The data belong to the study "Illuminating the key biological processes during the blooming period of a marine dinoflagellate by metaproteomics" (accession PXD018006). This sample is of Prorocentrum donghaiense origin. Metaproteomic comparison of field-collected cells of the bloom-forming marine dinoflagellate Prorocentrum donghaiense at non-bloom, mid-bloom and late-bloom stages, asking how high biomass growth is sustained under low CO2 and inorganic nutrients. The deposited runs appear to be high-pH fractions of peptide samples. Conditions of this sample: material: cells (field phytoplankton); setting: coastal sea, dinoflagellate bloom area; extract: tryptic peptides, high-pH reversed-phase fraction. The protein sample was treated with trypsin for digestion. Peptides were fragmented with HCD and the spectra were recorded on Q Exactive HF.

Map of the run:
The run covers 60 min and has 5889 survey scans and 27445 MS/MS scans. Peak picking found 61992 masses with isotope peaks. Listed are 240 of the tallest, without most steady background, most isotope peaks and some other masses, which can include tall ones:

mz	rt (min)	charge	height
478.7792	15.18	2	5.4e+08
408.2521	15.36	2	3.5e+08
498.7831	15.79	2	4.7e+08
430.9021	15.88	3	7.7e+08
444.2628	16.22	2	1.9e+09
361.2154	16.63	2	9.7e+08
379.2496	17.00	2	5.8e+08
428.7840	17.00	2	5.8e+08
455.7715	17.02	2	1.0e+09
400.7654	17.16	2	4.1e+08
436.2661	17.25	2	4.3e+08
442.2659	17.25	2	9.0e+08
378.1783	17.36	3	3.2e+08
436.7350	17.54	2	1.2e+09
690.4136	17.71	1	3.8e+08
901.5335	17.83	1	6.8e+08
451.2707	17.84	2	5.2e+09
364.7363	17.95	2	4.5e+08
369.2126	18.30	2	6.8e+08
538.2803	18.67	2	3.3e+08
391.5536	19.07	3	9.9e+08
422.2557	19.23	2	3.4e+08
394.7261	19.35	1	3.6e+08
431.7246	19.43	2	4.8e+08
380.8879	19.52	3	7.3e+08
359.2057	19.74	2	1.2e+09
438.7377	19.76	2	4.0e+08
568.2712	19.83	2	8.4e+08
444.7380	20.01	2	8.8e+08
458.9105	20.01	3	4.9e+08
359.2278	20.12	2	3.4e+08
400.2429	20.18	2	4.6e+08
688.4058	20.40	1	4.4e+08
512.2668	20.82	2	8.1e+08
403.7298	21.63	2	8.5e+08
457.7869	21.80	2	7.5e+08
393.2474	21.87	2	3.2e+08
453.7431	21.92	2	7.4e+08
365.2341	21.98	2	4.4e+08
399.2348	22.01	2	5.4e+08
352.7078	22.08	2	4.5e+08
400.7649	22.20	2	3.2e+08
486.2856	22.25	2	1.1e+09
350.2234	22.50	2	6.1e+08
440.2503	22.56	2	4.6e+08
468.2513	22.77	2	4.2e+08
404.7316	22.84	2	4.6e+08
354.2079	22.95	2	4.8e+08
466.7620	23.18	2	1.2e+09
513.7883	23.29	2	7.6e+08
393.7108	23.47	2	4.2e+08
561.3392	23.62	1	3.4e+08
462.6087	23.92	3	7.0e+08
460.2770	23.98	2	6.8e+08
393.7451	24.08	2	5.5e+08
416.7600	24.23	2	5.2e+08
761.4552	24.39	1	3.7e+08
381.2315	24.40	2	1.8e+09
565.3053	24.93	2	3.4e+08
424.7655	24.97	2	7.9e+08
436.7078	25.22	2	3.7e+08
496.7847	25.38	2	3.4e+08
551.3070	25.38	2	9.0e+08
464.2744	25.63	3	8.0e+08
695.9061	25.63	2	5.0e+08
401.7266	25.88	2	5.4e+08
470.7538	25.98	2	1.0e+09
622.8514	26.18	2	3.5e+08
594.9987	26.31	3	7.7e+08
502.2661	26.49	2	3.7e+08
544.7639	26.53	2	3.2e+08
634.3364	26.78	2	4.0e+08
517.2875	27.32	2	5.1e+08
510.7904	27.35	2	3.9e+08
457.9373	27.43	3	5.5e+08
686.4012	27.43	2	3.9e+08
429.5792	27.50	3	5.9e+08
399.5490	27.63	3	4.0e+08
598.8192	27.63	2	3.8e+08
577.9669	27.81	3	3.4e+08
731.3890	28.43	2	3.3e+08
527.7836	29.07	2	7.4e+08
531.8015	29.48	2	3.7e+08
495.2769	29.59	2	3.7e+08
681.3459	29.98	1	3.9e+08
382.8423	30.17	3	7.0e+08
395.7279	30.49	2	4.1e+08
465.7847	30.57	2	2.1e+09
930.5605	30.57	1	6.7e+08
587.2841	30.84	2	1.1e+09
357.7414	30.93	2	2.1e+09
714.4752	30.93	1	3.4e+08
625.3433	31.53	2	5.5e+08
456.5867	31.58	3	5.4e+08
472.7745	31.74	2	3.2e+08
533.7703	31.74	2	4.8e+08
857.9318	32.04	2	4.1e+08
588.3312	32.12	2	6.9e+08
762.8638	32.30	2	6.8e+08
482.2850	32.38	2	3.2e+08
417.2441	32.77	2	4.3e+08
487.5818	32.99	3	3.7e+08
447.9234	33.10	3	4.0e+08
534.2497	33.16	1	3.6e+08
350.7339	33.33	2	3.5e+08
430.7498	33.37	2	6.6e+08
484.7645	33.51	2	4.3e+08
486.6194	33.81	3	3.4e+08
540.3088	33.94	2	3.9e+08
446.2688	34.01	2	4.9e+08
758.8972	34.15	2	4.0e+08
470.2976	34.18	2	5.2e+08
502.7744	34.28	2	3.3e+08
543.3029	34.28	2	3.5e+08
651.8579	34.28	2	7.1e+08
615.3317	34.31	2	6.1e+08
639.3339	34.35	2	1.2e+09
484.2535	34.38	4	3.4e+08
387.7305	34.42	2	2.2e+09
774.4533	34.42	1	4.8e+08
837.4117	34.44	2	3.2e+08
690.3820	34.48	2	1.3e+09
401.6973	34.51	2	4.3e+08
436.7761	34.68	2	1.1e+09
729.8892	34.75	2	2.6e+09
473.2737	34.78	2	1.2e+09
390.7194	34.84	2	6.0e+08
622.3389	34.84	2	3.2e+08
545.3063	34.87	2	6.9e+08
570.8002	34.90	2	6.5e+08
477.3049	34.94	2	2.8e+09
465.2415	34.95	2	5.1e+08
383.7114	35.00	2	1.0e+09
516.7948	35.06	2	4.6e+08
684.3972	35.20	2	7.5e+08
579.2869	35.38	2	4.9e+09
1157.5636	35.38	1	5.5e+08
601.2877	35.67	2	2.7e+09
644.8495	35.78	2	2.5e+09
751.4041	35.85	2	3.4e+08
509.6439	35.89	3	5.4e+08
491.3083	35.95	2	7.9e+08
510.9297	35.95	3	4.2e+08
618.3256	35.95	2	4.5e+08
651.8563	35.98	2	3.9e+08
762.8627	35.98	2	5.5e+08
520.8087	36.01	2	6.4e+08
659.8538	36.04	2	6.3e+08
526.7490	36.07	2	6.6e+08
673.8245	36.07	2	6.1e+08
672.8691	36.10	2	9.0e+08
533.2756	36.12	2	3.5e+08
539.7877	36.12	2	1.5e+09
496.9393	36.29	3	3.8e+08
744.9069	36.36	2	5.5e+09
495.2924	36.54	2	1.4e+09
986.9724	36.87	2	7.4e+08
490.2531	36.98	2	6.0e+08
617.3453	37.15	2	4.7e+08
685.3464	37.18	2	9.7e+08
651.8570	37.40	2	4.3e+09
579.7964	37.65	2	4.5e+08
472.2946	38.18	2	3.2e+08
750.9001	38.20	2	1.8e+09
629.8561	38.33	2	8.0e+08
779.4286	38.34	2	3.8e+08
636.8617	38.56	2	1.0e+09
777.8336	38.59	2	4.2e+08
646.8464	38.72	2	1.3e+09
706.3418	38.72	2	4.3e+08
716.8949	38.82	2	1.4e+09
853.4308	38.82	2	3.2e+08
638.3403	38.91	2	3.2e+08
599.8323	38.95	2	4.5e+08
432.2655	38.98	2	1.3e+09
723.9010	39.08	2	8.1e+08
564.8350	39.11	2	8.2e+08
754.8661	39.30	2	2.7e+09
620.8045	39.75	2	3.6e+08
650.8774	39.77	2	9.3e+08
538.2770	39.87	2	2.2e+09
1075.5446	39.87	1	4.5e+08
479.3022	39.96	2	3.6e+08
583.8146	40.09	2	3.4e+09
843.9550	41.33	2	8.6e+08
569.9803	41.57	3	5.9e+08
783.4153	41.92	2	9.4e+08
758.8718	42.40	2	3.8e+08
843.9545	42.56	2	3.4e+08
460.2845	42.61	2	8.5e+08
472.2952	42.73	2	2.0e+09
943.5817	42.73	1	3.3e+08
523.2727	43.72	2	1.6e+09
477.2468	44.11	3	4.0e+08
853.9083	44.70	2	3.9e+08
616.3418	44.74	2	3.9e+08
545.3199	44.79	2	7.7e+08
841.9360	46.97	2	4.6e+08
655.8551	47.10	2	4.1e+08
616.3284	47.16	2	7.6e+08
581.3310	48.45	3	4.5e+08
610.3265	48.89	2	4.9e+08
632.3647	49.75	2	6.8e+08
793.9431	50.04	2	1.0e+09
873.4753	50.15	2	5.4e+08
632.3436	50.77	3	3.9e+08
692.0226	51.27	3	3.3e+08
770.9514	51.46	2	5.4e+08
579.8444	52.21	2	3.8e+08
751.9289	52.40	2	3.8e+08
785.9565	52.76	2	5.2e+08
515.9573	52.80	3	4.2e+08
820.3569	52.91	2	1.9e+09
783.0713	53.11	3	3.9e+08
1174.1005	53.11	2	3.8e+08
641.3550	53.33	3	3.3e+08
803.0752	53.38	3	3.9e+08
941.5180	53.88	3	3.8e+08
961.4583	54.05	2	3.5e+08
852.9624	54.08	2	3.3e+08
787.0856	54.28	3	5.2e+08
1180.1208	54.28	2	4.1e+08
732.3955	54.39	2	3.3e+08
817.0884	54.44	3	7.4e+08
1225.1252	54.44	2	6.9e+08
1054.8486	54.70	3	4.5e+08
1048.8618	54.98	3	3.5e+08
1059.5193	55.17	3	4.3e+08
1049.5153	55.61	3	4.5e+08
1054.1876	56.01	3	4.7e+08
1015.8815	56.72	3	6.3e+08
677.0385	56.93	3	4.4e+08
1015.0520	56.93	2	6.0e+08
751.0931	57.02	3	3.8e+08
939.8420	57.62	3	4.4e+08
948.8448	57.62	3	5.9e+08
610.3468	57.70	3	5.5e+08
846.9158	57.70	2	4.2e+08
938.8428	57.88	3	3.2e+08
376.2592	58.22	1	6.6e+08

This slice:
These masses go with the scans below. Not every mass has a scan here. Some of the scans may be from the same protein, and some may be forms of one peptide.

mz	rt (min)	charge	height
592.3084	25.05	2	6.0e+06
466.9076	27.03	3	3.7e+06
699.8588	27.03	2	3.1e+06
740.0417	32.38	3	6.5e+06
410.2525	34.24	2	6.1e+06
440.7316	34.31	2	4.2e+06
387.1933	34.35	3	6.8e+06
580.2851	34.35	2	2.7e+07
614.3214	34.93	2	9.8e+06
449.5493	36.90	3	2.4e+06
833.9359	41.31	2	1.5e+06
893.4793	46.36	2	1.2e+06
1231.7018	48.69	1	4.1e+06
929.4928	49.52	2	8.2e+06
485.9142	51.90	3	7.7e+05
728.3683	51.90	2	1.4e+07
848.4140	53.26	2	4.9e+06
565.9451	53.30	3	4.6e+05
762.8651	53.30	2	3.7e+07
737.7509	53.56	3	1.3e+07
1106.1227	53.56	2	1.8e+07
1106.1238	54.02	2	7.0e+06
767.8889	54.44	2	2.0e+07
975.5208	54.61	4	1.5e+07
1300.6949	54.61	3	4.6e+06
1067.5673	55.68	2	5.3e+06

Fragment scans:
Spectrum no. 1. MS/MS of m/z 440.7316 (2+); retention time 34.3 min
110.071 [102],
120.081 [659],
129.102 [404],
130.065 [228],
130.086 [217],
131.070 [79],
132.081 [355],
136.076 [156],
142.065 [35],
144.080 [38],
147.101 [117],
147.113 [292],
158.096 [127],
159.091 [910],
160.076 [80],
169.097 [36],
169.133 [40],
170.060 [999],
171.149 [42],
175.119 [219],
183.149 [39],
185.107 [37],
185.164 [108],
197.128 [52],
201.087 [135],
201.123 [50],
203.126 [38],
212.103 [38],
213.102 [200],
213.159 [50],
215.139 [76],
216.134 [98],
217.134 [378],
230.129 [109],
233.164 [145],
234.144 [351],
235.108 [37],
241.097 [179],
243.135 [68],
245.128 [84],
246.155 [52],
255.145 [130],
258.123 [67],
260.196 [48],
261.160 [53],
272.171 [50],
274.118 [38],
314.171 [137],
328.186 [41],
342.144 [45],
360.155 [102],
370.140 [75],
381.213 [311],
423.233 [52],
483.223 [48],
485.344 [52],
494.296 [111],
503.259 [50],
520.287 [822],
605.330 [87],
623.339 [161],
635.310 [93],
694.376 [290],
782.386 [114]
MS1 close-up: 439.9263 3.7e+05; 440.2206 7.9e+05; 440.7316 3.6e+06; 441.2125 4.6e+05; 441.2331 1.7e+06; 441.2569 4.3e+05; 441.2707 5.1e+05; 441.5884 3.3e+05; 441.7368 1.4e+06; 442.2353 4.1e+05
Top candidate: WAELFSK [99%]
Identified fragments: y1 at 147.113, y2 at 234.144, y3 at 381.213, y4 at 494.296, y5 at 623.339, y6 at 694.376, b2 at 258.123, y1-H2O at 129.102, y1-NH3 at 130.086, y2-H2O at 216.134, y5-H2O at 605.330, a2 at 230.129, internal-AEL at 314.171, immonium F at 120.081, immonium W at 159.091

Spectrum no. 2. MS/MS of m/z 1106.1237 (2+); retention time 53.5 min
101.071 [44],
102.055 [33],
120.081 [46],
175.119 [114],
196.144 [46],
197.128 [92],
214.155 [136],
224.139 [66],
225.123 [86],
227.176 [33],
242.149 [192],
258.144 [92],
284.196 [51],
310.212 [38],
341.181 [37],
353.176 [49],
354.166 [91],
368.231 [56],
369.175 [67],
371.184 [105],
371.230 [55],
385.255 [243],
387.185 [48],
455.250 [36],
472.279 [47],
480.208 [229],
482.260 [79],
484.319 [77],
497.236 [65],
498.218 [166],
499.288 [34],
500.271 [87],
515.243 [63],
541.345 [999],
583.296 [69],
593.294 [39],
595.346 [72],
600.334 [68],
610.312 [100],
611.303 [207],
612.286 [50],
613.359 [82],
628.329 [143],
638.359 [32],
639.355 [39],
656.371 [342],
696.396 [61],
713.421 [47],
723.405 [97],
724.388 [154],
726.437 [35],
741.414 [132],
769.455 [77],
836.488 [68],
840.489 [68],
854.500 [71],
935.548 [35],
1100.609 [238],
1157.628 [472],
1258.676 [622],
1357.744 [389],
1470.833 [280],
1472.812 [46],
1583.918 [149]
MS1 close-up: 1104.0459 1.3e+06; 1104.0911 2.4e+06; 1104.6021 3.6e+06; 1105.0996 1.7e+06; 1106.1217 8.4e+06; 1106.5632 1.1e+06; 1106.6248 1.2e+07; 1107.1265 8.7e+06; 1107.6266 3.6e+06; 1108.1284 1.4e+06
Top candidate: QLESGLLLVTGPYAIN[+0.9840]GVPLR [99%]
Identified fragments: y1 at 175.119, y3 at 385.255, y4 at 484.319, y5 at 541.345, y6 at 656.371, y7 at 769.455, y8 at 840.489, y10 at 1100.609, y11 at 1157.628, y12 at 1258.676, y13 at 1357.744, y14 at 1470.833, y15 at 1583.918, b2 at 242.149, b5 at 515.243, b6 at 628.329, b7 at 741.414, b8 at 854.500, y3-NH3 at 368.231, b2-H2O at 224.139, b2-NH3 at 225.123, b3-NH3 at 354.166, b5-H2O at 497.236, b5-NH3 at 498.218, b6-H2O at 610.312, b6-NH3 at 611.303, b7-H2O at 723.405, b7-NH3 at 724.388, b8-H2O at 836.488, b9-H2O at 935.548, a1 at 101.071, a2 at 214.155, a6 at 600.334, a7 at 713.421, internal-VP at 197.128, internal-LL at 227.176, internal-SGL at 258.144, internal-GLL at 284.196, internal-VPL at 310.212, internal-N[+0.9840]GVP at 369.175, internal-SGLL at 371.230, internal-LESG at 387.185, immonium E at 102.055

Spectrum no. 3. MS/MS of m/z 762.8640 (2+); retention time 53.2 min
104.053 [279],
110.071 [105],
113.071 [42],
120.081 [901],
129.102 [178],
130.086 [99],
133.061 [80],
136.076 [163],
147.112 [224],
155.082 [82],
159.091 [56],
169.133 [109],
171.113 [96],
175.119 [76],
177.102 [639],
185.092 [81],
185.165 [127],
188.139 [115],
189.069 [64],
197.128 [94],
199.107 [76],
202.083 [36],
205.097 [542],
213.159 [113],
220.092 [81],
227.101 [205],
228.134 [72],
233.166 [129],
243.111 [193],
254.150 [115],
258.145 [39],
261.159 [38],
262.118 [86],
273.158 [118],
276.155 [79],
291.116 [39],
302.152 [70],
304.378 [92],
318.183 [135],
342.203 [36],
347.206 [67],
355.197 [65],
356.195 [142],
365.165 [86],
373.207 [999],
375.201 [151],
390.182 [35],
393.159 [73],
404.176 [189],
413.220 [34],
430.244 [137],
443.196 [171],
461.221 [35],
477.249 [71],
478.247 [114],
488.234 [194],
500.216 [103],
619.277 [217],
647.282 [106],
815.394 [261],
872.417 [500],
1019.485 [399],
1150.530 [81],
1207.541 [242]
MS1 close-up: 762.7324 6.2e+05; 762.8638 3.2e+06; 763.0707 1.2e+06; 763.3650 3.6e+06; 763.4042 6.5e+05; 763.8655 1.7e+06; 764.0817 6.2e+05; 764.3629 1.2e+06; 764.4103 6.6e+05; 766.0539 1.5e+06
Top candidate: GFLGMFGPVMDPEK [99%]
Identified fragments: y1 at 147.112, y2 at 276.155, y3 at 373.207, y4 at 488.234, y5 at 619.277, y7 at 815.394, y8 at 872.417, y9 at 1019.485, y10 at 1150.530, y11 at 1207.541, b2 at 205.097, b3 at 318.183, b4 at 375.201, y1-H2O at 129.102, y1-NH3 at 130.086, y2-H2O at 258.145, y3-H2O at 355.197, a2 at 177.102, a4 at 347.206, internal-GP at 155.082, internal-PV-CO at 169.133, internal-LG at 171.113, internal-GM at 189.069, internal-PV at 197.128, internal-PE-CO at 199.107, internal-PE at 227.101, internal-FL-CO at 233.166, internal-GPV at 254.150, internal-FL at 261.159, internal-LGM at 302.152, internal-GMFG at 393.159, internal-PVMD at 443.196, immonium M at 104.053, immonium F at 120.081

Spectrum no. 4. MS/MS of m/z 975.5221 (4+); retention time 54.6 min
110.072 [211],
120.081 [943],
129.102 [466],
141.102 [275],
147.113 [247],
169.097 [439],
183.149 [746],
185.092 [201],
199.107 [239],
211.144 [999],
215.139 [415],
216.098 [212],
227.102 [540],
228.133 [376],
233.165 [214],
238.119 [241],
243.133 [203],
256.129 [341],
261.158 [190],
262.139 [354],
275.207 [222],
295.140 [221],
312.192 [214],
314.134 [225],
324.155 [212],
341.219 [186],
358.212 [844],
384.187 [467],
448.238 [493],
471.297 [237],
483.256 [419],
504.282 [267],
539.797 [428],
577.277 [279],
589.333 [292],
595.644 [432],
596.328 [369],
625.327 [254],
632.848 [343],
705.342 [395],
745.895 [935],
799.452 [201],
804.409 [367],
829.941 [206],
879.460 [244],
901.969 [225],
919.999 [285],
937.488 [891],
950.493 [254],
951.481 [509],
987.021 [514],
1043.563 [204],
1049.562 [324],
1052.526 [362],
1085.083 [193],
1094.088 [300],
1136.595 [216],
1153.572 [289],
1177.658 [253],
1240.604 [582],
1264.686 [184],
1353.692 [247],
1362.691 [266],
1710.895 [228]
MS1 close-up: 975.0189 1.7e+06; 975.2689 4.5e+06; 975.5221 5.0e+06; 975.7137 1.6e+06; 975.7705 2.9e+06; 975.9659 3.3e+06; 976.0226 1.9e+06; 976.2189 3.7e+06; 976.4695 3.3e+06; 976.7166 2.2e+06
Top candidate: KLETDLVHAAVSPEPASGAVLTPLFLSTTFVQESVDK selected as M+2 [99%]
Identified fragments: y1 at 147.113, y2 at 262.139, y4 at 448.238, y5 at 577.277, y6 at 705.342, y7 at 804.409, y8 at 951.481, y9 at 1052.526, y10 at 1153.572, y11 at 1240.604, y12 at 1353.692, y15 at 1710.895, b7 at 799.452, b9^2 at 504.282, b10^2 at 539.797, b11 at 1177.658, b11^2 at 589.333, b12 at 1264.686, b12^2 at 632.848, b14^2 at 745.895, b16^2 at 829.941, b18^2 at 901.969, b19^2 at 937.488, b19^3 at 625.327, b20^2 at 987.021, b21^2 at 1043.563, b22^2 at 1094.088, y1-H2O at 129.102, b22-H2O^2 at 1085.083, internal-PA-CO at 141.102, internal-PA at 169.097, internal-PL-CO at 183.149, internal-SP at 185.092, internal-TP at 199.107, internal-PL at 211.144, internal-LT at 215.139, internal-ASG at 216.098, internal-PE at 227.102, internal-VQ at 228.133, internal-LF-CO at 233.165, internal-PAS-H2O at 238.119, internal-LE at 243.133, internal-PAS at 256.129, internal-LF at 261.158, internal-LTP at 312.192, internal-SPE at 314.134, internal-PEP at 324.155, internal-GAVL at 341.219, internal-PLF at 358.212, internal-PASGA at 384.187, internal-PLFL at 471.297, internal-PASGAV at 483.256, immonium H at 110.072, immonium F at 120.081

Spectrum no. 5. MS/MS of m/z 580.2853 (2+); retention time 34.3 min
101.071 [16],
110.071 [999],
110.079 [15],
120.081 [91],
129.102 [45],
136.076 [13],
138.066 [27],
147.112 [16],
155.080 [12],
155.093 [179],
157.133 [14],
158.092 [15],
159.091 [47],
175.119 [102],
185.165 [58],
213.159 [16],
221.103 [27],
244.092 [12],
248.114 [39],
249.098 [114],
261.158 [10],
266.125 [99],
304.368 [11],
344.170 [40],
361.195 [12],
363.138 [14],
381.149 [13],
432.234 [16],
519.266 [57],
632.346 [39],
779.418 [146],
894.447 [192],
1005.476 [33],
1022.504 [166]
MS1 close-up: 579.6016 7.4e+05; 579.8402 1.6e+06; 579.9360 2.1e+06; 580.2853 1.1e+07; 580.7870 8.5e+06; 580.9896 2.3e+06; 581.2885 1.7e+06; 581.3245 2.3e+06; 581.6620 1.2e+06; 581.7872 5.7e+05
Top candidate: HQDFLSAWR [99%]
Identified fragments: y1 at 175.119, y2 at 361.195, y3 at 432.234, y4 at 519.266, y5 at 632.346, y6 at 779.418, y7 at 894.447, y8 at 1022.504, b2 at 266.125, b3 at 381.149, y1-NH3 at 158.092, y2-NH3 at 344.170, y8-NH3 at 1005.476, b2-H2O at 248.114, b2-NH3 at 249.098, b3-H2O at 363.138, internal-QD at 244.092, internal-FL at 261.158, immonium Q at 101.071, immonium H at 110.071, immonium F at 120.081, immonium W at 159.091

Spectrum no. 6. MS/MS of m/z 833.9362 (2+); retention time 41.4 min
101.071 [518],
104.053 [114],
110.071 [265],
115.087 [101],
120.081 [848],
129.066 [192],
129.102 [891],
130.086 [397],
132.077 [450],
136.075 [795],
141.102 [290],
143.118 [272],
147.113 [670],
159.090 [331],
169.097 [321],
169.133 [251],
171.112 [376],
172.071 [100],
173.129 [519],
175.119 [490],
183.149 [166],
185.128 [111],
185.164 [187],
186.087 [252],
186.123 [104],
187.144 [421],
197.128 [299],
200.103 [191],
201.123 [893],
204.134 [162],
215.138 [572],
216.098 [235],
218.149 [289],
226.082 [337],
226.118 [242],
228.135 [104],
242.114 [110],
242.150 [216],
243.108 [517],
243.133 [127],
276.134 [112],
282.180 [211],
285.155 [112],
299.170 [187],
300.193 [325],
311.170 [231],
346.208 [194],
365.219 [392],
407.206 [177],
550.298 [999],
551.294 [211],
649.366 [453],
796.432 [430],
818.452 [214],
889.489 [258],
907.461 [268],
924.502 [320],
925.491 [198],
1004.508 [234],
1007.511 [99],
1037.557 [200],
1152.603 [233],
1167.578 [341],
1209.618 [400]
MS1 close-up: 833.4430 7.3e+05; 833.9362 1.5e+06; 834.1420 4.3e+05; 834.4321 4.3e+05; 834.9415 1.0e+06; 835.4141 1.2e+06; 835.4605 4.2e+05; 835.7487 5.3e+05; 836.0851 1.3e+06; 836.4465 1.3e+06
Top candidate: LTNQGN[+0.9840]LQFVGQFAK selected as M+1 [80%]; alternatively LTNQGNLQ[+0.9840]FVGQFAK selected as M+1 [10%]
Identified fragments (first sequence): y1 at 147.113, y2 at 218.149, y3 at 365.219, y5 at 550.298, y6 at 649.366, y7 at 796.432, y10 at 1152.603, y11 at 1209.618, b2 at 215.138, y1-H2O at 129.102, y1-NH3 at 130.086, y2-NH3 at 201.123, y8-NH3 at 907.461, b2-H2O at 197.128, b3-H2O at 311.170, a2 at 187.144, internal-QG at 186.087, internal-TN at 216.098, internal-LQ at 242.150, internal-NQ at 243.108, internal-QF at 276.134, internal-VGQ at 285.155, immonium Q at 101.071, immonium F at 120.081

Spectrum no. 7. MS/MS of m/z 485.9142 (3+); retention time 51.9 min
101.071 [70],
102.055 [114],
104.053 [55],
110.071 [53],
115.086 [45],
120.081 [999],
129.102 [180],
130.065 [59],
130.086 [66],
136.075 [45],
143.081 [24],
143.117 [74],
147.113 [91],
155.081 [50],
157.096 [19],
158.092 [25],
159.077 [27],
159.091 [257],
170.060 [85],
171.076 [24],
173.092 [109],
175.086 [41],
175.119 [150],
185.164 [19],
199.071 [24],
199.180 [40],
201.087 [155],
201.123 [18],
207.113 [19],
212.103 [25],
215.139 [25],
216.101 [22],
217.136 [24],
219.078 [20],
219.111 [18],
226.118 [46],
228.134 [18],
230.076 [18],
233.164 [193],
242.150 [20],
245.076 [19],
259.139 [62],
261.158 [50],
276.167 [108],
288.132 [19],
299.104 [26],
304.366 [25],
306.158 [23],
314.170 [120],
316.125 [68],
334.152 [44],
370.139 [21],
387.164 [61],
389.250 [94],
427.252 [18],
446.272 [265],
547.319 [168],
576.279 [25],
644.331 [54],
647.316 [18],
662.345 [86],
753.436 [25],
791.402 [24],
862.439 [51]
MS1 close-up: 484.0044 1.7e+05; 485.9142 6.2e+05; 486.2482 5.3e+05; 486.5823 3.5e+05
Top candidate: IFWEAFDTGITR [99%]
Identified fragments: y1 at 175.119, y2 at 276.167, y3 at 389.250, y4 at 446.272, y5 at 547.319, y6 at 662.345, b2 at 261.158, b4 at 576.279, b5 at 647.316, y1-NH3 at 158.092, y2-NH3 at 259.139, y6-H2O at 644.331, y7-H2O at 791.402, y8-H2O at 862.439, a2 at 233.164, internal-TG at 159.077, internal-EA-CO at 173.092, internal-EA at 201.087, internal-IT at 215.139, internal-AF at 219.111, internal-FW-CO at 306.158, internal-FW at 334.152, internal-WEA at 387.164, immonium E at 102.055, immonium F at 120.081, immonium W at 159.091

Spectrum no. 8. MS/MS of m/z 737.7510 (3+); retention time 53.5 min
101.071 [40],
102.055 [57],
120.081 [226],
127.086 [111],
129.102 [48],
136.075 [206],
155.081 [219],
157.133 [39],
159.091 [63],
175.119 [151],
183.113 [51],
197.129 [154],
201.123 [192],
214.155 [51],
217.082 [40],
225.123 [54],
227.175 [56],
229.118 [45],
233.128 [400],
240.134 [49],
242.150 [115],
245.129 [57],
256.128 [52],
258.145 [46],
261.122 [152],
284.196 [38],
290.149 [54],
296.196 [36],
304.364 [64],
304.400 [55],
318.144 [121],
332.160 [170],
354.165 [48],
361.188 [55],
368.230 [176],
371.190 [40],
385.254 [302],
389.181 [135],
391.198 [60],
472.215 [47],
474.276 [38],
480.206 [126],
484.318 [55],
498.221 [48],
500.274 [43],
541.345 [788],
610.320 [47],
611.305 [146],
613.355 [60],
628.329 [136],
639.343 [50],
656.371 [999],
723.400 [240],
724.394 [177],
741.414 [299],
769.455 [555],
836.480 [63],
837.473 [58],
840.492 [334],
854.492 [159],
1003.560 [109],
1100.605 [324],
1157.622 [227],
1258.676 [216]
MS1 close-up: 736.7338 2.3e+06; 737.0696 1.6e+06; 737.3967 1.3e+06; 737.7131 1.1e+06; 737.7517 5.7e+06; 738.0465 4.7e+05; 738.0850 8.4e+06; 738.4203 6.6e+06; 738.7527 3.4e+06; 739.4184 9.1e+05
Same neutral mass as scan 2, in a different charge state and at about the same time. Shared peaks include scan 2's y4, y5, y6, y7, y8, y10, y11 and y12.
Top candidate: QLESGLLLVTGPYAIN[+0.9840]GVPLR [99%]
Identified fragments: y1 at 175.119, y3 at 385.254, y4 at 484.318, y5 at 541.345, y6 at 656.371, y7 at 769.455, y8 at 840.492, y9 at 1003.560, y10 at 1100.605, y11 at 1157.622, y12 at 1258.676, b2 at 242.150, b3 at 371.190, b6 at 628.329, b7 at 741.414, b8 at 854.492, y3-NH3 at 368.230, y6-NH3 at 639.343, b2-NH3 at 225.123, b3-NH3 at 354.165, b5-NH3 at 498.221, b6-H2O at 610.320, b6-NH3 at 611.305, b7-H2O at 723.400, b7-NH3 at 724.394, b8-H2O at 836.480, b8-NH3 at 837.473, a1 at 101.071, a2 at 214.155, internal-GP-CO at 127.086, internal-GP at 155.081, internal-VT-H2O at 183.113, internal-VP at 197.129, internal-VT at 201.123, internal-ES at 217.082, internal-LL at 227.175, internal-IN[+0.9840] at 229.118, internal-PY-CO at 233.128, internal-SGL-H2O at 240.134, internal-TGP at 256.128, internal-SGL at 258.145, internal-PY at 261.122, internal-GLL at 284.196, internal-GPY at 318.144, internal-PYA at 332.160, internal-GPYA at 389.181, immonium E at 102.055, immonium Y at 136.075

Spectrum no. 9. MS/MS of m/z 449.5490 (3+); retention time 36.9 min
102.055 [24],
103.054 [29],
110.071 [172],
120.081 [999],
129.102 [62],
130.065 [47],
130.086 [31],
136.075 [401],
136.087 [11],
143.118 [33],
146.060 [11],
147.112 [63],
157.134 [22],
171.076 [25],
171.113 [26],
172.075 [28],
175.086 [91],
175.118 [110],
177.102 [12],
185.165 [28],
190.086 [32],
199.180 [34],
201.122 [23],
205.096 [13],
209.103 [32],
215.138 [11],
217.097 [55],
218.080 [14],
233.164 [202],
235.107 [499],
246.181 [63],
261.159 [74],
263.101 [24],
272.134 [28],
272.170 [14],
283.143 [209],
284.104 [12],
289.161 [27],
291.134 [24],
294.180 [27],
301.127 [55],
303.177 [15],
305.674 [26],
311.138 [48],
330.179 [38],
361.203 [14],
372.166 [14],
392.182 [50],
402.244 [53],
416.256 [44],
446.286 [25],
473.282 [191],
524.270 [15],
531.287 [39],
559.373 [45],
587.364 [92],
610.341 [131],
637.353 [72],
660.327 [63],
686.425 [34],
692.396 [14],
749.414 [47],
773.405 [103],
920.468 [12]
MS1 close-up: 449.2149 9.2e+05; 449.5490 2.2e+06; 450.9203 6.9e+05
Top candidate: DFYFYHAINR selected as M+1 [99%]
Identified fragments: y1 at 175.118, y2 at 289.161, y3 at 402.244, y4 at 473.282, y5 at 610.341, y5^2 at 305.674, y6 at 773.405, y7 at 920.468, b2 at 263.101, y2-NH3 at 272.134, a2 at 235.107, internal-HA at 209.103, internal-FY-CO at 283.143, internal-YH at 301.127, internal-FY at 311.138, internal-YHA at 372.166, immonium H at 110.071, immonium F at 120.081, immonium Y at 136.075

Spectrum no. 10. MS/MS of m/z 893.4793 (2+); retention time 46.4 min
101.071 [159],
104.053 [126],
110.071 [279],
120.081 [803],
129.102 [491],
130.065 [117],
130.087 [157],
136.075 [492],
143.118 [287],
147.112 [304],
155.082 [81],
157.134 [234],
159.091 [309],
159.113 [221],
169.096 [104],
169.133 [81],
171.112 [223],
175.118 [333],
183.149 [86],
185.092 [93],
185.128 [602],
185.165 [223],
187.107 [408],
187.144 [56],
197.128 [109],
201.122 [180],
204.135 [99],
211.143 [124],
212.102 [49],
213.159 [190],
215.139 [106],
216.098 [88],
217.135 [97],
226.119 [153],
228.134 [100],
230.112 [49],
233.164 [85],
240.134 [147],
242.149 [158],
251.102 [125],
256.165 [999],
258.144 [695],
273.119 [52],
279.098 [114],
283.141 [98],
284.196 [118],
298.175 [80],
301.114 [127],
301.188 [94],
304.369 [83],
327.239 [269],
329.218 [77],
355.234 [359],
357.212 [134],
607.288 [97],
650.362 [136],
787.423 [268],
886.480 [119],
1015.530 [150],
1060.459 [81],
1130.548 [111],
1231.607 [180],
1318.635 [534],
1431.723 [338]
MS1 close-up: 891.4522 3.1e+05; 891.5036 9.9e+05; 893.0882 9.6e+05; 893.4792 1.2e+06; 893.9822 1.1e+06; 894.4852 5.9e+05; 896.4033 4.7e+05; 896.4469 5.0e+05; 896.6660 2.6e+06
Top candidate: not identified

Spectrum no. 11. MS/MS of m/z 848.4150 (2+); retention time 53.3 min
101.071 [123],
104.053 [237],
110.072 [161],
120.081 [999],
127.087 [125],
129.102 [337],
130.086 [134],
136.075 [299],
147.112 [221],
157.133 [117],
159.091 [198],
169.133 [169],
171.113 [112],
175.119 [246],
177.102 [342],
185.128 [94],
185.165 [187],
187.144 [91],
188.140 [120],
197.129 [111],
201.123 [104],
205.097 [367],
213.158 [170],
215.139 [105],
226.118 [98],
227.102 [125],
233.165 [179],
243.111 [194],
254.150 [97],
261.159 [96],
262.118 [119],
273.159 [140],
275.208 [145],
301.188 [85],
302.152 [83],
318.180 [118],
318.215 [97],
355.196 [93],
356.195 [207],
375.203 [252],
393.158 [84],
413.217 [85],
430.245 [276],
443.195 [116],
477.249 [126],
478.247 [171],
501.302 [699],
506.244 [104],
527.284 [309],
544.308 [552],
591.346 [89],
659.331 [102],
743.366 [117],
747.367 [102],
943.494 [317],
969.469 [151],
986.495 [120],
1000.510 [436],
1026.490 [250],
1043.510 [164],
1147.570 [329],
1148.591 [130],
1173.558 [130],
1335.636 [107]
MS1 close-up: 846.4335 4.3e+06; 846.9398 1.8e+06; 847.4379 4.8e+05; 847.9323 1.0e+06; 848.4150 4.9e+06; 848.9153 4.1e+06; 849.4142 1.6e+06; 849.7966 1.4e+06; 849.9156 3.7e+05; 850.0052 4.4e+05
Against scan 3, the neutral mass is about 171.10 Da heavier. The peaks in common include that scan's b2, b3, b4 and y1. Moved by the same mass: that scan's y3 to 544.308 (y4 here), y4 to 659.331 (y5 here), y7 to 986.495 (y8 here), y8 to 1043.510 (y9 here).
Top candidate: GFLGMFGPVMDPEK[+43.0058]K [85%]
Identified fragments: y1 at 147.112, y2 at 318.215, y4 at 544.308, y5 at 659.331, y8 at 986.495, y9 at 1043.510, b2 at 205.097, b3 at 318.180, b4 at 375.203, b5 at 506.244, y1-H2O at 129.102, y1-NH3 at 130.086, y2-NH3 at 301.188, y4-NH3 at 527.284, y8-NH3 at 969.469, y9-NH3 at 1026.490, y10-NH3 at 1173.558, a2 at 177.102, a5 at 478.247, internal-GPV at 254.150, internal-LGM at 302.152, internal-GMFG at 393.158, internal-PVMD at 443.195, immonium M at 104.053, immonium F at 120.081

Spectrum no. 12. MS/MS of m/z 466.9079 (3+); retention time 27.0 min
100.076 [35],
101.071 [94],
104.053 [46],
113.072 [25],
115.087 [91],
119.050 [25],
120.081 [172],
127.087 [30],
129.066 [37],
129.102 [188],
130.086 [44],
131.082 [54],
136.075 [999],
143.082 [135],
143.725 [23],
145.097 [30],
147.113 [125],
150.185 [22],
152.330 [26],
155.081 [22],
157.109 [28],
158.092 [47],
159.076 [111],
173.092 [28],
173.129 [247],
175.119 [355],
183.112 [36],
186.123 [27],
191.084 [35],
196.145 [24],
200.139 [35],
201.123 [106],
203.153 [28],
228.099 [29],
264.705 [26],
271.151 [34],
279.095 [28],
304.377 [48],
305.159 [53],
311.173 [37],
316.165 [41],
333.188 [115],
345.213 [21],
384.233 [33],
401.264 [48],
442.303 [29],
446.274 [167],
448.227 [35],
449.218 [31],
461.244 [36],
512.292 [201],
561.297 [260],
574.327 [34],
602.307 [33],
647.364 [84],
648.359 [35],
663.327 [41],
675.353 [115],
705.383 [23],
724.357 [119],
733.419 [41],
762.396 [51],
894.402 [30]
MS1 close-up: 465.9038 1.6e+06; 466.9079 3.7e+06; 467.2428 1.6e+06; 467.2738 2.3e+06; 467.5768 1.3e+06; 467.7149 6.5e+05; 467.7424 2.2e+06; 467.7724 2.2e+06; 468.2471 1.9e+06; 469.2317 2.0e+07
Top candidate: RNLQYYDLSAR [99%]
Identified fragments: y1 at 175.119, y3 at 333.188, y4 at 446.274, y5 at 561.297, y6 at 724.357, b2 at 271.151, b3 at 384.233, b4 at 512.292, b5 at 675.353, y1-H2O at 157.109, y1-NH3 at 158.092, y3-NH3 at 316.165, a5 at 647.364, internal-SA-CO at 131.082, internal-SA at 159.076, internal-LS-CO at 173.129, internal-LS-H2O at 183.112, internal-LS at 201.123, internal-YD at 279.095, immonium Q at 101.071, immonium Y at 136.075

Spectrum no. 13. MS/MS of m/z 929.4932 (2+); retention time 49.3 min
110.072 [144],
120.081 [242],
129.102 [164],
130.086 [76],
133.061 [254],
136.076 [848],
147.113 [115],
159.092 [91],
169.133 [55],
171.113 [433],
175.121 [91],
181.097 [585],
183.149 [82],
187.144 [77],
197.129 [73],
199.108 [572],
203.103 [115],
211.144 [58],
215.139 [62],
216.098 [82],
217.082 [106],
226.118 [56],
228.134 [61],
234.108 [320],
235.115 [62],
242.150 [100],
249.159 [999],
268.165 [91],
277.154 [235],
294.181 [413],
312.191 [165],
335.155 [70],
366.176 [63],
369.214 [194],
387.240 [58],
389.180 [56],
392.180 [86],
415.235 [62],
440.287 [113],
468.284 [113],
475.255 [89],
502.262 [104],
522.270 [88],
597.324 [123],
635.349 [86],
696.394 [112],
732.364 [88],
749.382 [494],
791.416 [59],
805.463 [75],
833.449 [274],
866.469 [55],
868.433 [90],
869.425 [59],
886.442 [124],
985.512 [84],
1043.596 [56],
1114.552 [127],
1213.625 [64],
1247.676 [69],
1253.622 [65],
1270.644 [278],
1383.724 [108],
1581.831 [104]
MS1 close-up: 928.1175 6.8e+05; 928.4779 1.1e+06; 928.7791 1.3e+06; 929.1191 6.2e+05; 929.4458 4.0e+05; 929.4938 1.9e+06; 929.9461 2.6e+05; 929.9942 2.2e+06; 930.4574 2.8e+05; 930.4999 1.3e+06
Top candidate: YIPTLGVEVHPLGFTTN [99%]
Identified fragments: y1 at 133.061, y2 at 234.108, y3 at 335.155, y7 at 749.382, y8 at 886.442, y9 at 985.512, y10 at 1114.552, y11 at 1213.625, y12 at 1270.644, y13 at 1383.724, y15 at 1581.831, y15^2 at 791.416, b2 at 277.154, b4 at 475.255, y2-H2O at 216.098, y2-NH3 at 217.082, y8-H2O at 868.433, y12-NH3 at 1253.622, a2 at 249.159, internal-LG at 171.113, internal-PT-H2O at 181.097, internal-IP-CO at 183.149, internal-TL-CO at 187.144, internal-TL-H2O at 197.129, internal-PT at 199.108, internal-TT at 203.103, internal-IP at 211.144, internal-TL at 215.139, internal-PLG at 268.165, internal-IPT-H2O at 294.181, internal-IPT at 312.191, internal-EVH at 366.176, internal-PTLG at 369.214, internal-PLGF at 415.235, internal-PTLGV at 468.284, internal-PTLGVE at 597.324, immonium H at 110.072, immonium F at 120.081, immonium Y at 136.076

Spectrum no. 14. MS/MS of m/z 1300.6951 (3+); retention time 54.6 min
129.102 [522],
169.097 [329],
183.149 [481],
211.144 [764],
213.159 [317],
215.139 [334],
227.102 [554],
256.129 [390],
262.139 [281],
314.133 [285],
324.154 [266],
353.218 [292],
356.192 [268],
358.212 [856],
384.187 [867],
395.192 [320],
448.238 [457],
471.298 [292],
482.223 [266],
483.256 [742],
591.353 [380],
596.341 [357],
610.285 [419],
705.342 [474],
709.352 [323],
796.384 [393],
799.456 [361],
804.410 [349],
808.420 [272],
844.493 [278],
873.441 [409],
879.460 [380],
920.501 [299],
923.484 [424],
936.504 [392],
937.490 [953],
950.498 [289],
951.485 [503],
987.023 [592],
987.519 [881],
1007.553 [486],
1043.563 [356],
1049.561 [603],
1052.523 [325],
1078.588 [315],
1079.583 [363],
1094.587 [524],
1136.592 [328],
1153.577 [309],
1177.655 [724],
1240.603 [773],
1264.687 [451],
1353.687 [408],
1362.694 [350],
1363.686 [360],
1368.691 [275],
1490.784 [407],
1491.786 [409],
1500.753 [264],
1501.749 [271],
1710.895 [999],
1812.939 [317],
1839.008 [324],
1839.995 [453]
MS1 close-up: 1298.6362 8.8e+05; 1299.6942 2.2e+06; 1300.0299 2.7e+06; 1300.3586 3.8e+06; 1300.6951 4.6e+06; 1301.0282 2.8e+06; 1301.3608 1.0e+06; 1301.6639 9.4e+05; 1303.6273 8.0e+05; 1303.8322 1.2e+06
Top candidate: KLETDLVHAAVSPEPASGAVLTPLFLSTTFVQESVDK selected as M+3 [99%]
Identified fragments: y2 at 262.139, y4 at 448.238, y6 at 705.342, y7 at 804.410, y8 at 951.485, y9 at 1052.523, y10 at 1153.577, y11 at 1240.603, y12 at 1353.687, y13 at 1500.753, y15 at 1710.895, b7 at 799.456, b8 at 936.504, b9 at 1007.553, b10 at 1078.588, b11 at 1177.655, b12 at 1264.687, b14 at 1490.784, b19^2 at 937.490, b20^2 at 987.023, b21^2 at 1043.563, y1-H2O at 129.102, b3-H2O at 353.218, internal-PAS at 256.129, internal-SPE at 314.133, internal-PEP at 324.154, internal-PLF at 358.212, internal-PASGA at 384.187, internal-PEPA at 395.192, internal-PLFL at 471.298, internal-PEPAS at 482.223, internal-PASGAV at 483.256, b20^2 M+1 at 987.519, b10 M+1 at 1079.583, b14 M+1 at 1491.786, y13 M+1 at 1501.749

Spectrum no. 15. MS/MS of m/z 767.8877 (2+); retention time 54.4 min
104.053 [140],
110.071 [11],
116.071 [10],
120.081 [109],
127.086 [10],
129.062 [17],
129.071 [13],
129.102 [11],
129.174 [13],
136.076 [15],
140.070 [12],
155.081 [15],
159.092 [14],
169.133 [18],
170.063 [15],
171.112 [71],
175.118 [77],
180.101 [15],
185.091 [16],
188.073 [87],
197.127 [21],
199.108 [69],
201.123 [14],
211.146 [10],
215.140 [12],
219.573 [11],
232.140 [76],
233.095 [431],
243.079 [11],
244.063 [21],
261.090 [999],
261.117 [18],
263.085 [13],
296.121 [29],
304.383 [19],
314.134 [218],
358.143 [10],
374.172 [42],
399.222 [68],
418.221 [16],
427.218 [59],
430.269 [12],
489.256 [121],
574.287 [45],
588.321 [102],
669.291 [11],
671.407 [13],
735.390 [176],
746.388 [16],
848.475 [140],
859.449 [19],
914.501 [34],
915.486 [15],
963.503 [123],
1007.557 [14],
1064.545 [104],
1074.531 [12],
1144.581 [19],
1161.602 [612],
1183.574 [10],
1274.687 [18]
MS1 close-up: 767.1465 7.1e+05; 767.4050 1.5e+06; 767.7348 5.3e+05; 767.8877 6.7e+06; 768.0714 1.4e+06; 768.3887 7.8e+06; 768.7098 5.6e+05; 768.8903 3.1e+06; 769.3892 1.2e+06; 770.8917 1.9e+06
Top candidate: MEIPTDIFVAWGR [99%]
Identified fragments: y1 at 175.118, y2 at 232.140, y3 at 418.221, y4 at 489.256, y5 at 588.321, y6 at 735.390, y7 at 848.475, y8 at 963.503, y9 at 1064.545, y10 at 1161.602, y11 at 1274.687, b2 at 261.090, b3 at 374.172, y10-NH3 at 1144.581, b2-H2O at 243.079, b6-H2O at 669.291, a2 at 233.095, internal-VA at 171.112, internal-PT at 199.108, internal-IP at 211.146, internal-PTD-H2O at 296.121, internal-PTD at 314.134, internal-IPTD at 427.218, internal-PTDIF at 574.287, immonium M at 104.053, immonium F at 120.081, immonium W at 159.092

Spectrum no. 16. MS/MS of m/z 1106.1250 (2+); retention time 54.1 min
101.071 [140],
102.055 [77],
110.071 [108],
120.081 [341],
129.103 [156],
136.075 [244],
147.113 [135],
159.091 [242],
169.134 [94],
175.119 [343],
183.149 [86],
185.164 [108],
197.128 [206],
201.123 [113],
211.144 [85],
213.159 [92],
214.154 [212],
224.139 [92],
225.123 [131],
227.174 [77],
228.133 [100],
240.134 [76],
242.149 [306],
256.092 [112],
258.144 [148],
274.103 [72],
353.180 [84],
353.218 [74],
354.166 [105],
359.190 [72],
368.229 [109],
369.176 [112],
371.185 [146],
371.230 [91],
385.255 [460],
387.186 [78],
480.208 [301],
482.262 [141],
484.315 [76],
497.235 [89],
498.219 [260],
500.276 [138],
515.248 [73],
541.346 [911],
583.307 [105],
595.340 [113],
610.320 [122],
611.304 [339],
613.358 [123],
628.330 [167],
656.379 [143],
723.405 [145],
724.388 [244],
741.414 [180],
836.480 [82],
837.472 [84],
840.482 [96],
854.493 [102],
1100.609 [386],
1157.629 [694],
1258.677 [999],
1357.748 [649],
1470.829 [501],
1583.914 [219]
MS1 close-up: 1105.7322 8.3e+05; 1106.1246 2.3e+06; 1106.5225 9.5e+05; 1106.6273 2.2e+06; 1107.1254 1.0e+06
The same precursor as scan 2. The peaks in common include scan 2's y5, y6, y10, y11, y12, y13, y14 and y15.
Top candidate: QLESGLLLVTGPYAIN[+0.9840]GVPLR [99%]
Identified fragments: y1 at 175.119, y3 at 385.255, y5 at 541.346, y6 at 656.379, y10 at 1100.609, y11 at 1157.629, y12 at 1258.677, y13 at 1357.748, y14 at 1470.829, y15 at 1583.914, b2 at 242.149, b5 at 515.248, b6 at 628.330, b7 at 741.414, b8 at 854.493, y3-NH3 at 368.229, b2-H2O at 224.139, b2-NH3 at 225.123, b3-H2O at 353.180, b3-NH3 at 354.166, b5-H2O at 497.235, b5-NH3 at 498.219, b6-H2O at 610.320, b6-NH3 at 611.304, b7-H2O at 723.405, b7-NH3 at 724.388, b8-H2O at 836.480, b8-NH3 at 837.472, a1 at 101.071, a2 at 214.154, internal-VP-CO at 169.134, internal-PL-CO at 183.149, internal-LV-CO at 185.164, internal-VP at 197.128, internal-VT at 201.123, internal-PL at 211.144, internal-LV at 213.159, internal-LL at 227.174, internal-SGL-H2O at 240.134, internal-ESG-H2O at 256.092, internal-SGL at 258.144, internal-ESG at 274.103, internal-N[+0.9840]GVP at 369.176, internal-SGLL at 371.230, internal-LESG at 387.186, immonium E at 102.055, immonium Y at 136.075

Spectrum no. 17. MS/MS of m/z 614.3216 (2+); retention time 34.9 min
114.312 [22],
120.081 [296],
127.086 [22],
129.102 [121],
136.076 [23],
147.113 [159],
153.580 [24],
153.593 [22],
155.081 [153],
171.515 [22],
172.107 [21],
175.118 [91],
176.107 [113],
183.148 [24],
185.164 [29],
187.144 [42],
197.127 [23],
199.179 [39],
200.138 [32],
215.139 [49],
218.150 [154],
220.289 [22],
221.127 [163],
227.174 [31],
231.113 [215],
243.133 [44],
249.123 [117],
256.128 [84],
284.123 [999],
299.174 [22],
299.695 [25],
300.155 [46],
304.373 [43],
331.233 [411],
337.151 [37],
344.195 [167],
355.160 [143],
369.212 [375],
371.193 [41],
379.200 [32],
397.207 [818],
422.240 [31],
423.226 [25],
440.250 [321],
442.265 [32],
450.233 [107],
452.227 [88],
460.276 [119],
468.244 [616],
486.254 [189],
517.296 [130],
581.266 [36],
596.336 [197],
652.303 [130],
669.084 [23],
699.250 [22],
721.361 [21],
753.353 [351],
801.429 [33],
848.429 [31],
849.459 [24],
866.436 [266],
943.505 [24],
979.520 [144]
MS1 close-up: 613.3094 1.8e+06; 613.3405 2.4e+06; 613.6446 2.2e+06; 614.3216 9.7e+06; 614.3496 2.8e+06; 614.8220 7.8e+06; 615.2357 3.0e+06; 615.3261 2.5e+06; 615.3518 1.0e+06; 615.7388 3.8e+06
Top candidate: FTILTAEYNR [99%]
Identified fragments: y1 at 175.118, y3 at 452.227, y4 at 581.266, y5 at 652.303, y6 at 753.353, y7 at 866.436, y8 at 979.520, b2 at 249.123, y7-H2O at 848.429, b2-H2O at 231.113, b3-H2O at 344.195, a2 at 221.127, immonium F at 120.081, immonium Y at 136.076

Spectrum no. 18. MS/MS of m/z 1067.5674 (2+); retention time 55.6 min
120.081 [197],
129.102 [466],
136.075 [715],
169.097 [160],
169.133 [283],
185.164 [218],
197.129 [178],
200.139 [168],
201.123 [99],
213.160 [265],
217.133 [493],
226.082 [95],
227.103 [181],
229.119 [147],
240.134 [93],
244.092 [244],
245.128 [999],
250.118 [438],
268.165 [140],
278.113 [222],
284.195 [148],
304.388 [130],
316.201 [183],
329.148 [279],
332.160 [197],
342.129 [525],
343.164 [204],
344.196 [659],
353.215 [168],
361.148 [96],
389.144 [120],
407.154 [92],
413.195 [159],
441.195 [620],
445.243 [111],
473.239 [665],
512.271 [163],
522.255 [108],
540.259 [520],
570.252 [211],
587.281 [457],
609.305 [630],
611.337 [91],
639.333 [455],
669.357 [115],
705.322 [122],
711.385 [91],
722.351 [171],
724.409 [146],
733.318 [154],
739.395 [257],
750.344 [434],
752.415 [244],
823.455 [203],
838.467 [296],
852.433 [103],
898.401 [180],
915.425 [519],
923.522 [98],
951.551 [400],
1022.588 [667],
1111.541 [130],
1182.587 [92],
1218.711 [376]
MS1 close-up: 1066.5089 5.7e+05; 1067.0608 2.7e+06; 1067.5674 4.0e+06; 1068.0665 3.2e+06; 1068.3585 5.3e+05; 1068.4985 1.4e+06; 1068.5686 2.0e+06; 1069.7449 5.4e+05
Top candidate: AKPEDVVVLAPVPFVENYF selected as M+1 [90%]
Identified fragments: y2 at 329.148, y7 at 915.425, y9 at 1111.541, y10 at 1182.587, b2 at 200.139, b7 at 739.395, b8 at 838.467, b9 at 951.551, b10 at 1022.588, b12 at 1218.711, y7-NH3 at 898.401, internal-APV at 268.165, internal-VLA at 284.195, internal-PED at 342.129, internal-VPF at 344.196, internal-ENY-H2O at 389.144, internal-ENY at 407.154, internal-PEDV at 441.195, internal-PFVE at 473.239, internal-PFVEN at 587.281, internal-PEDVVV at 639.333, internal-PVPFVE at 669.357, internal-PFVENY at 750.344, immonium F at 120.081, immonium Y at 136.075

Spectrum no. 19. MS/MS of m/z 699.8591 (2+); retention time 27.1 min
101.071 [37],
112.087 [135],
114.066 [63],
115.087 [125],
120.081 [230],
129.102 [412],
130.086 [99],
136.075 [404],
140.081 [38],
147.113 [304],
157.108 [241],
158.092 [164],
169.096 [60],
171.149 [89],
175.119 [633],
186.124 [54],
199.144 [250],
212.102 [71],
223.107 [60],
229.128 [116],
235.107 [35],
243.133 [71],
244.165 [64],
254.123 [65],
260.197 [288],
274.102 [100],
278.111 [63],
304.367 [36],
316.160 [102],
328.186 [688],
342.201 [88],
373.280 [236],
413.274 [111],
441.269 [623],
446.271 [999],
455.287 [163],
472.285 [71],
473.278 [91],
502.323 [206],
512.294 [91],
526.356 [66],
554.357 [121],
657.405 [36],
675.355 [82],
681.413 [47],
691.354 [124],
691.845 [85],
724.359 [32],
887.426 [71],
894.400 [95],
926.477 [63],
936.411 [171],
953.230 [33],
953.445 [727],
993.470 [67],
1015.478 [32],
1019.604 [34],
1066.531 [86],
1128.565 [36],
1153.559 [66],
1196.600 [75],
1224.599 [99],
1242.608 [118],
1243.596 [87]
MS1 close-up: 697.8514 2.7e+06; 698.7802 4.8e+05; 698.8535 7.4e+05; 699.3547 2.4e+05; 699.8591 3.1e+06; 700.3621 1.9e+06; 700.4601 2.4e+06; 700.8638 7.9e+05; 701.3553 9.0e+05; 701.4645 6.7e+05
Same neutral mass as scan 12, at another charge and at about the same time. Shared peaks include that scan's b4, b5, y1, y4 and y6.
Top candidate: RNLQYYDLSAR [99%]
Identified fragments: y1 at 175.119, y4 at 446.271, y6 at 724.359, y7 at 887.426, y8 at 1015.478, y9 at 1128.565, y10 at 1242.608, b4 at 512.294, b5 at 675.355, b7 at 953.445, b8 at 1066.531, b9 at 1153.559, b10 at 1224.599, y1-H2O at 157.108, y1-NH3 at 158.092, y2-NH3 at 229.128, y3-NH3 at 316.160, b2-NH3 at 254.123, b7-NH3 at 936.411, a10 at 1196.600, immonium Q at 101.071, immonium R-NH3 at 112.087, immonium Y at 136.075

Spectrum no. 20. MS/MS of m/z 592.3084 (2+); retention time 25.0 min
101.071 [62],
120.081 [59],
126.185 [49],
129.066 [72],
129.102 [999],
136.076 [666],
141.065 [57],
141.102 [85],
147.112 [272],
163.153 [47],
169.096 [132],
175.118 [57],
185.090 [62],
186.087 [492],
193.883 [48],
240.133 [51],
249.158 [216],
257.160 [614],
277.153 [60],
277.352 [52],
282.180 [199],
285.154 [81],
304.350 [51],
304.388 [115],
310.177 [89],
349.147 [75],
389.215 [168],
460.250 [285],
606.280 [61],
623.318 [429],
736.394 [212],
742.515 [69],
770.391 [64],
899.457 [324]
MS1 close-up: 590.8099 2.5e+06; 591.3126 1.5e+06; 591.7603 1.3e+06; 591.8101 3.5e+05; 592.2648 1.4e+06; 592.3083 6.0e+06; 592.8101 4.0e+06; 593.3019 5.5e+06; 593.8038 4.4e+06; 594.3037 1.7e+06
Top candidate: AGGVYLYANQK [99%]
Identified fragments: y1 at 147.112, y3 at 389.215, y4 at 460.250, y5 at 623.318, y6 at 736.394, y7 at 899.457, b2 at 129.066, b3 at 186.087, b4 at 285.154, y1-H2O at 129.102, y2-H2O at 257.160, y5-NH3 at 606.280, a2 at 101.071, internal-YL-CO at 249.158, internal-YL at 277.153, internal-YAN at 349.147, immonium Y at 136.076

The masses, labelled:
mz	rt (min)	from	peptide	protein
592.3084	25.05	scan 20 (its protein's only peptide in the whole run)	AGGVYLYANQK	Glutamine-dependent NAD(+) synthetase (A0ABN9WQX5) (rests on one peptide)
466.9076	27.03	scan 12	RNLQYYDLSAR	GTP-binding nuclear protein (A0ABN9YB24)
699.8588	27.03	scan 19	RNLQYYDLSAR	GTP-binding nuclear protein (A0ABN9YB24)
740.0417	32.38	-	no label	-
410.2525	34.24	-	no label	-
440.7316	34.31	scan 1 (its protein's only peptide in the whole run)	WAELFSK	ShKT domain-containing protein (A0ABN9PF12) (rests on one peptide)
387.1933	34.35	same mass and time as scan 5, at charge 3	HQDFLSAWR	Uncharacterized protein (A0ABN9XA74)
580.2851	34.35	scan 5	HQDFLSAWR	Uncharacterized protein (A0ABN9XA74)
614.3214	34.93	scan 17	FTILTAEYNR	Uncharacterized protein (A0ABN9TCA8)
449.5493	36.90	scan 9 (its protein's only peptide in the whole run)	DFYFYHAINR selected as M+1	Glutamine-dependent NAD(+) synthetase (A0ABN9WQX5) (rests on one peptide)
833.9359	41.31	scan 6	LTNQGN[+0.9840]LQFVGQFAK selected as M+1 (uncertain)	GTP-binding nuclear protein (A0ABN9YB24)
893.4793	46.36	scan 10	no label	-
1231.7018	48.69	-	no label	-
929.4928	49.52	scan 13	YIPTLGVEVHPLGFTTN	GTP-binding nuclear protein (A0ABN9YB24)
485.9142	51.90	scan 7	IFWEAFDTGITR	Uncharacterized protein (A0ABN9TCA8)
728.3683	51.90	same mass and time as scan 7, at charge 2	IFWEAFDTGITR	Uncharacterized protein (A0ABN9TCA8)
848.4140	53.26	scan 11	GFLGMFGPVMDPEK[+43.0058]K	Uncharacterized protein (A0ABN9Y1V5)
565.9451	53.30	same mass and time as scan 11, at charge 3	GFLGMFGPVMDPEK[+43.0058]K	Uncharacterized protein (A0ABN9Y1V5)
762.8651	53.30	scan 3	GFLGMFGPVMDPEK	Uncharacterized protein (A0ABN9Y1V5)
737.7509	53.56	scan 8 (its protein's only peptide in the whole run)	QLESGLLLVTGPYAIN[+0.9840]GVPLR	60S ribosomal protein L6 (A0ABN9X559) (rests on one peptide)
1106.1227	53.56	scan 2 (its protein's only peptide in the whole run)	QLESGLLLVTGPYAIN[+0.9840]GVPLR	60S ribosomal protein L6 (A0ABN9X559) (rests on one peptide)
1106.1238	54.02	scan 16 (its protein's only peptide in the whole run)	QLESGLLLVTGPYAIN[+0.9840]GVPLR	60S ribosomal protein L6 (A0ABN9X559) (rests on one peptide)
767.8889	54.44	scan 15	MEIPTDIFVAWGR	Uncharacterized protein (A0ABN9XA74)
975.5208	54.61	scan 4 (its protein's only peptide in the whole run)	KLETDLVHAAVSPEPASGAVLTPLFLSTTFVQESVDK selected as M+2	Cystathionine gamma-lyase (A0ABN9YAU9) (rests on one peptide)
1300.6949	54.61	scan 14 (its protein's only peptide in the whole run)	KLETDLVHAAVSPEPASGAVLTPLFLSTTFVQESVDK selected as M+3	Cystathionine gamma-lyase (A0ABN9YAU9) (rests on one peptide)
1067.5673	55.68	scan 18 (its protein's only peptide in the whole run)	AKPEDVVVLAPVPFVENYF selected as M+1	Ribosomal protein L21 (A0ABN9SZZ1) (rests on one peptide)

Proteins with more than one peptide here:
- Scans 3 and 11: 2 peptides of Uncharacterized protein (PCOR1329_LOCUS81747, A0ABN9Y1V5, Prorocentrum cordatum). These scans cover residues 597-611 of its 1061 residues.
- Scans 5 and 15: 2 peptides of Uncharacterized protein (PCOR1329_LOCUS73708, A0ABN9XA74, Prorocentrum cordatum). These scans cover residues 36-48 and 69-77 of its 191 residues.
- Scans 6, 12, 13 and 19: 3 peptides of GTP-binding nuclear protein (PCOR1329_LOCUS83399, A0ABN9YB24, Prorocentrum cordatum). These scans cover residues 34-50, 137-147 and 163-177 of its 210 residues.
- Scans 7 and 17: 2 peptides of Uncharacterized protein (PCOR1329_LOCUS37729, A0ABN9TCA8, Prorocentrum cordatum). These scans cover residues 81-90 and 99-110 of its 188 residues.
- Scans 9 and 20: 2 peptides of Glutamine-dependent NAD(+) synthetase (PCOR1329_LOCUS68531, A0ABN9WQX5, Prorocentrum cordatum). These scans cover residues 104-114 and 548-557 of its 618 residues.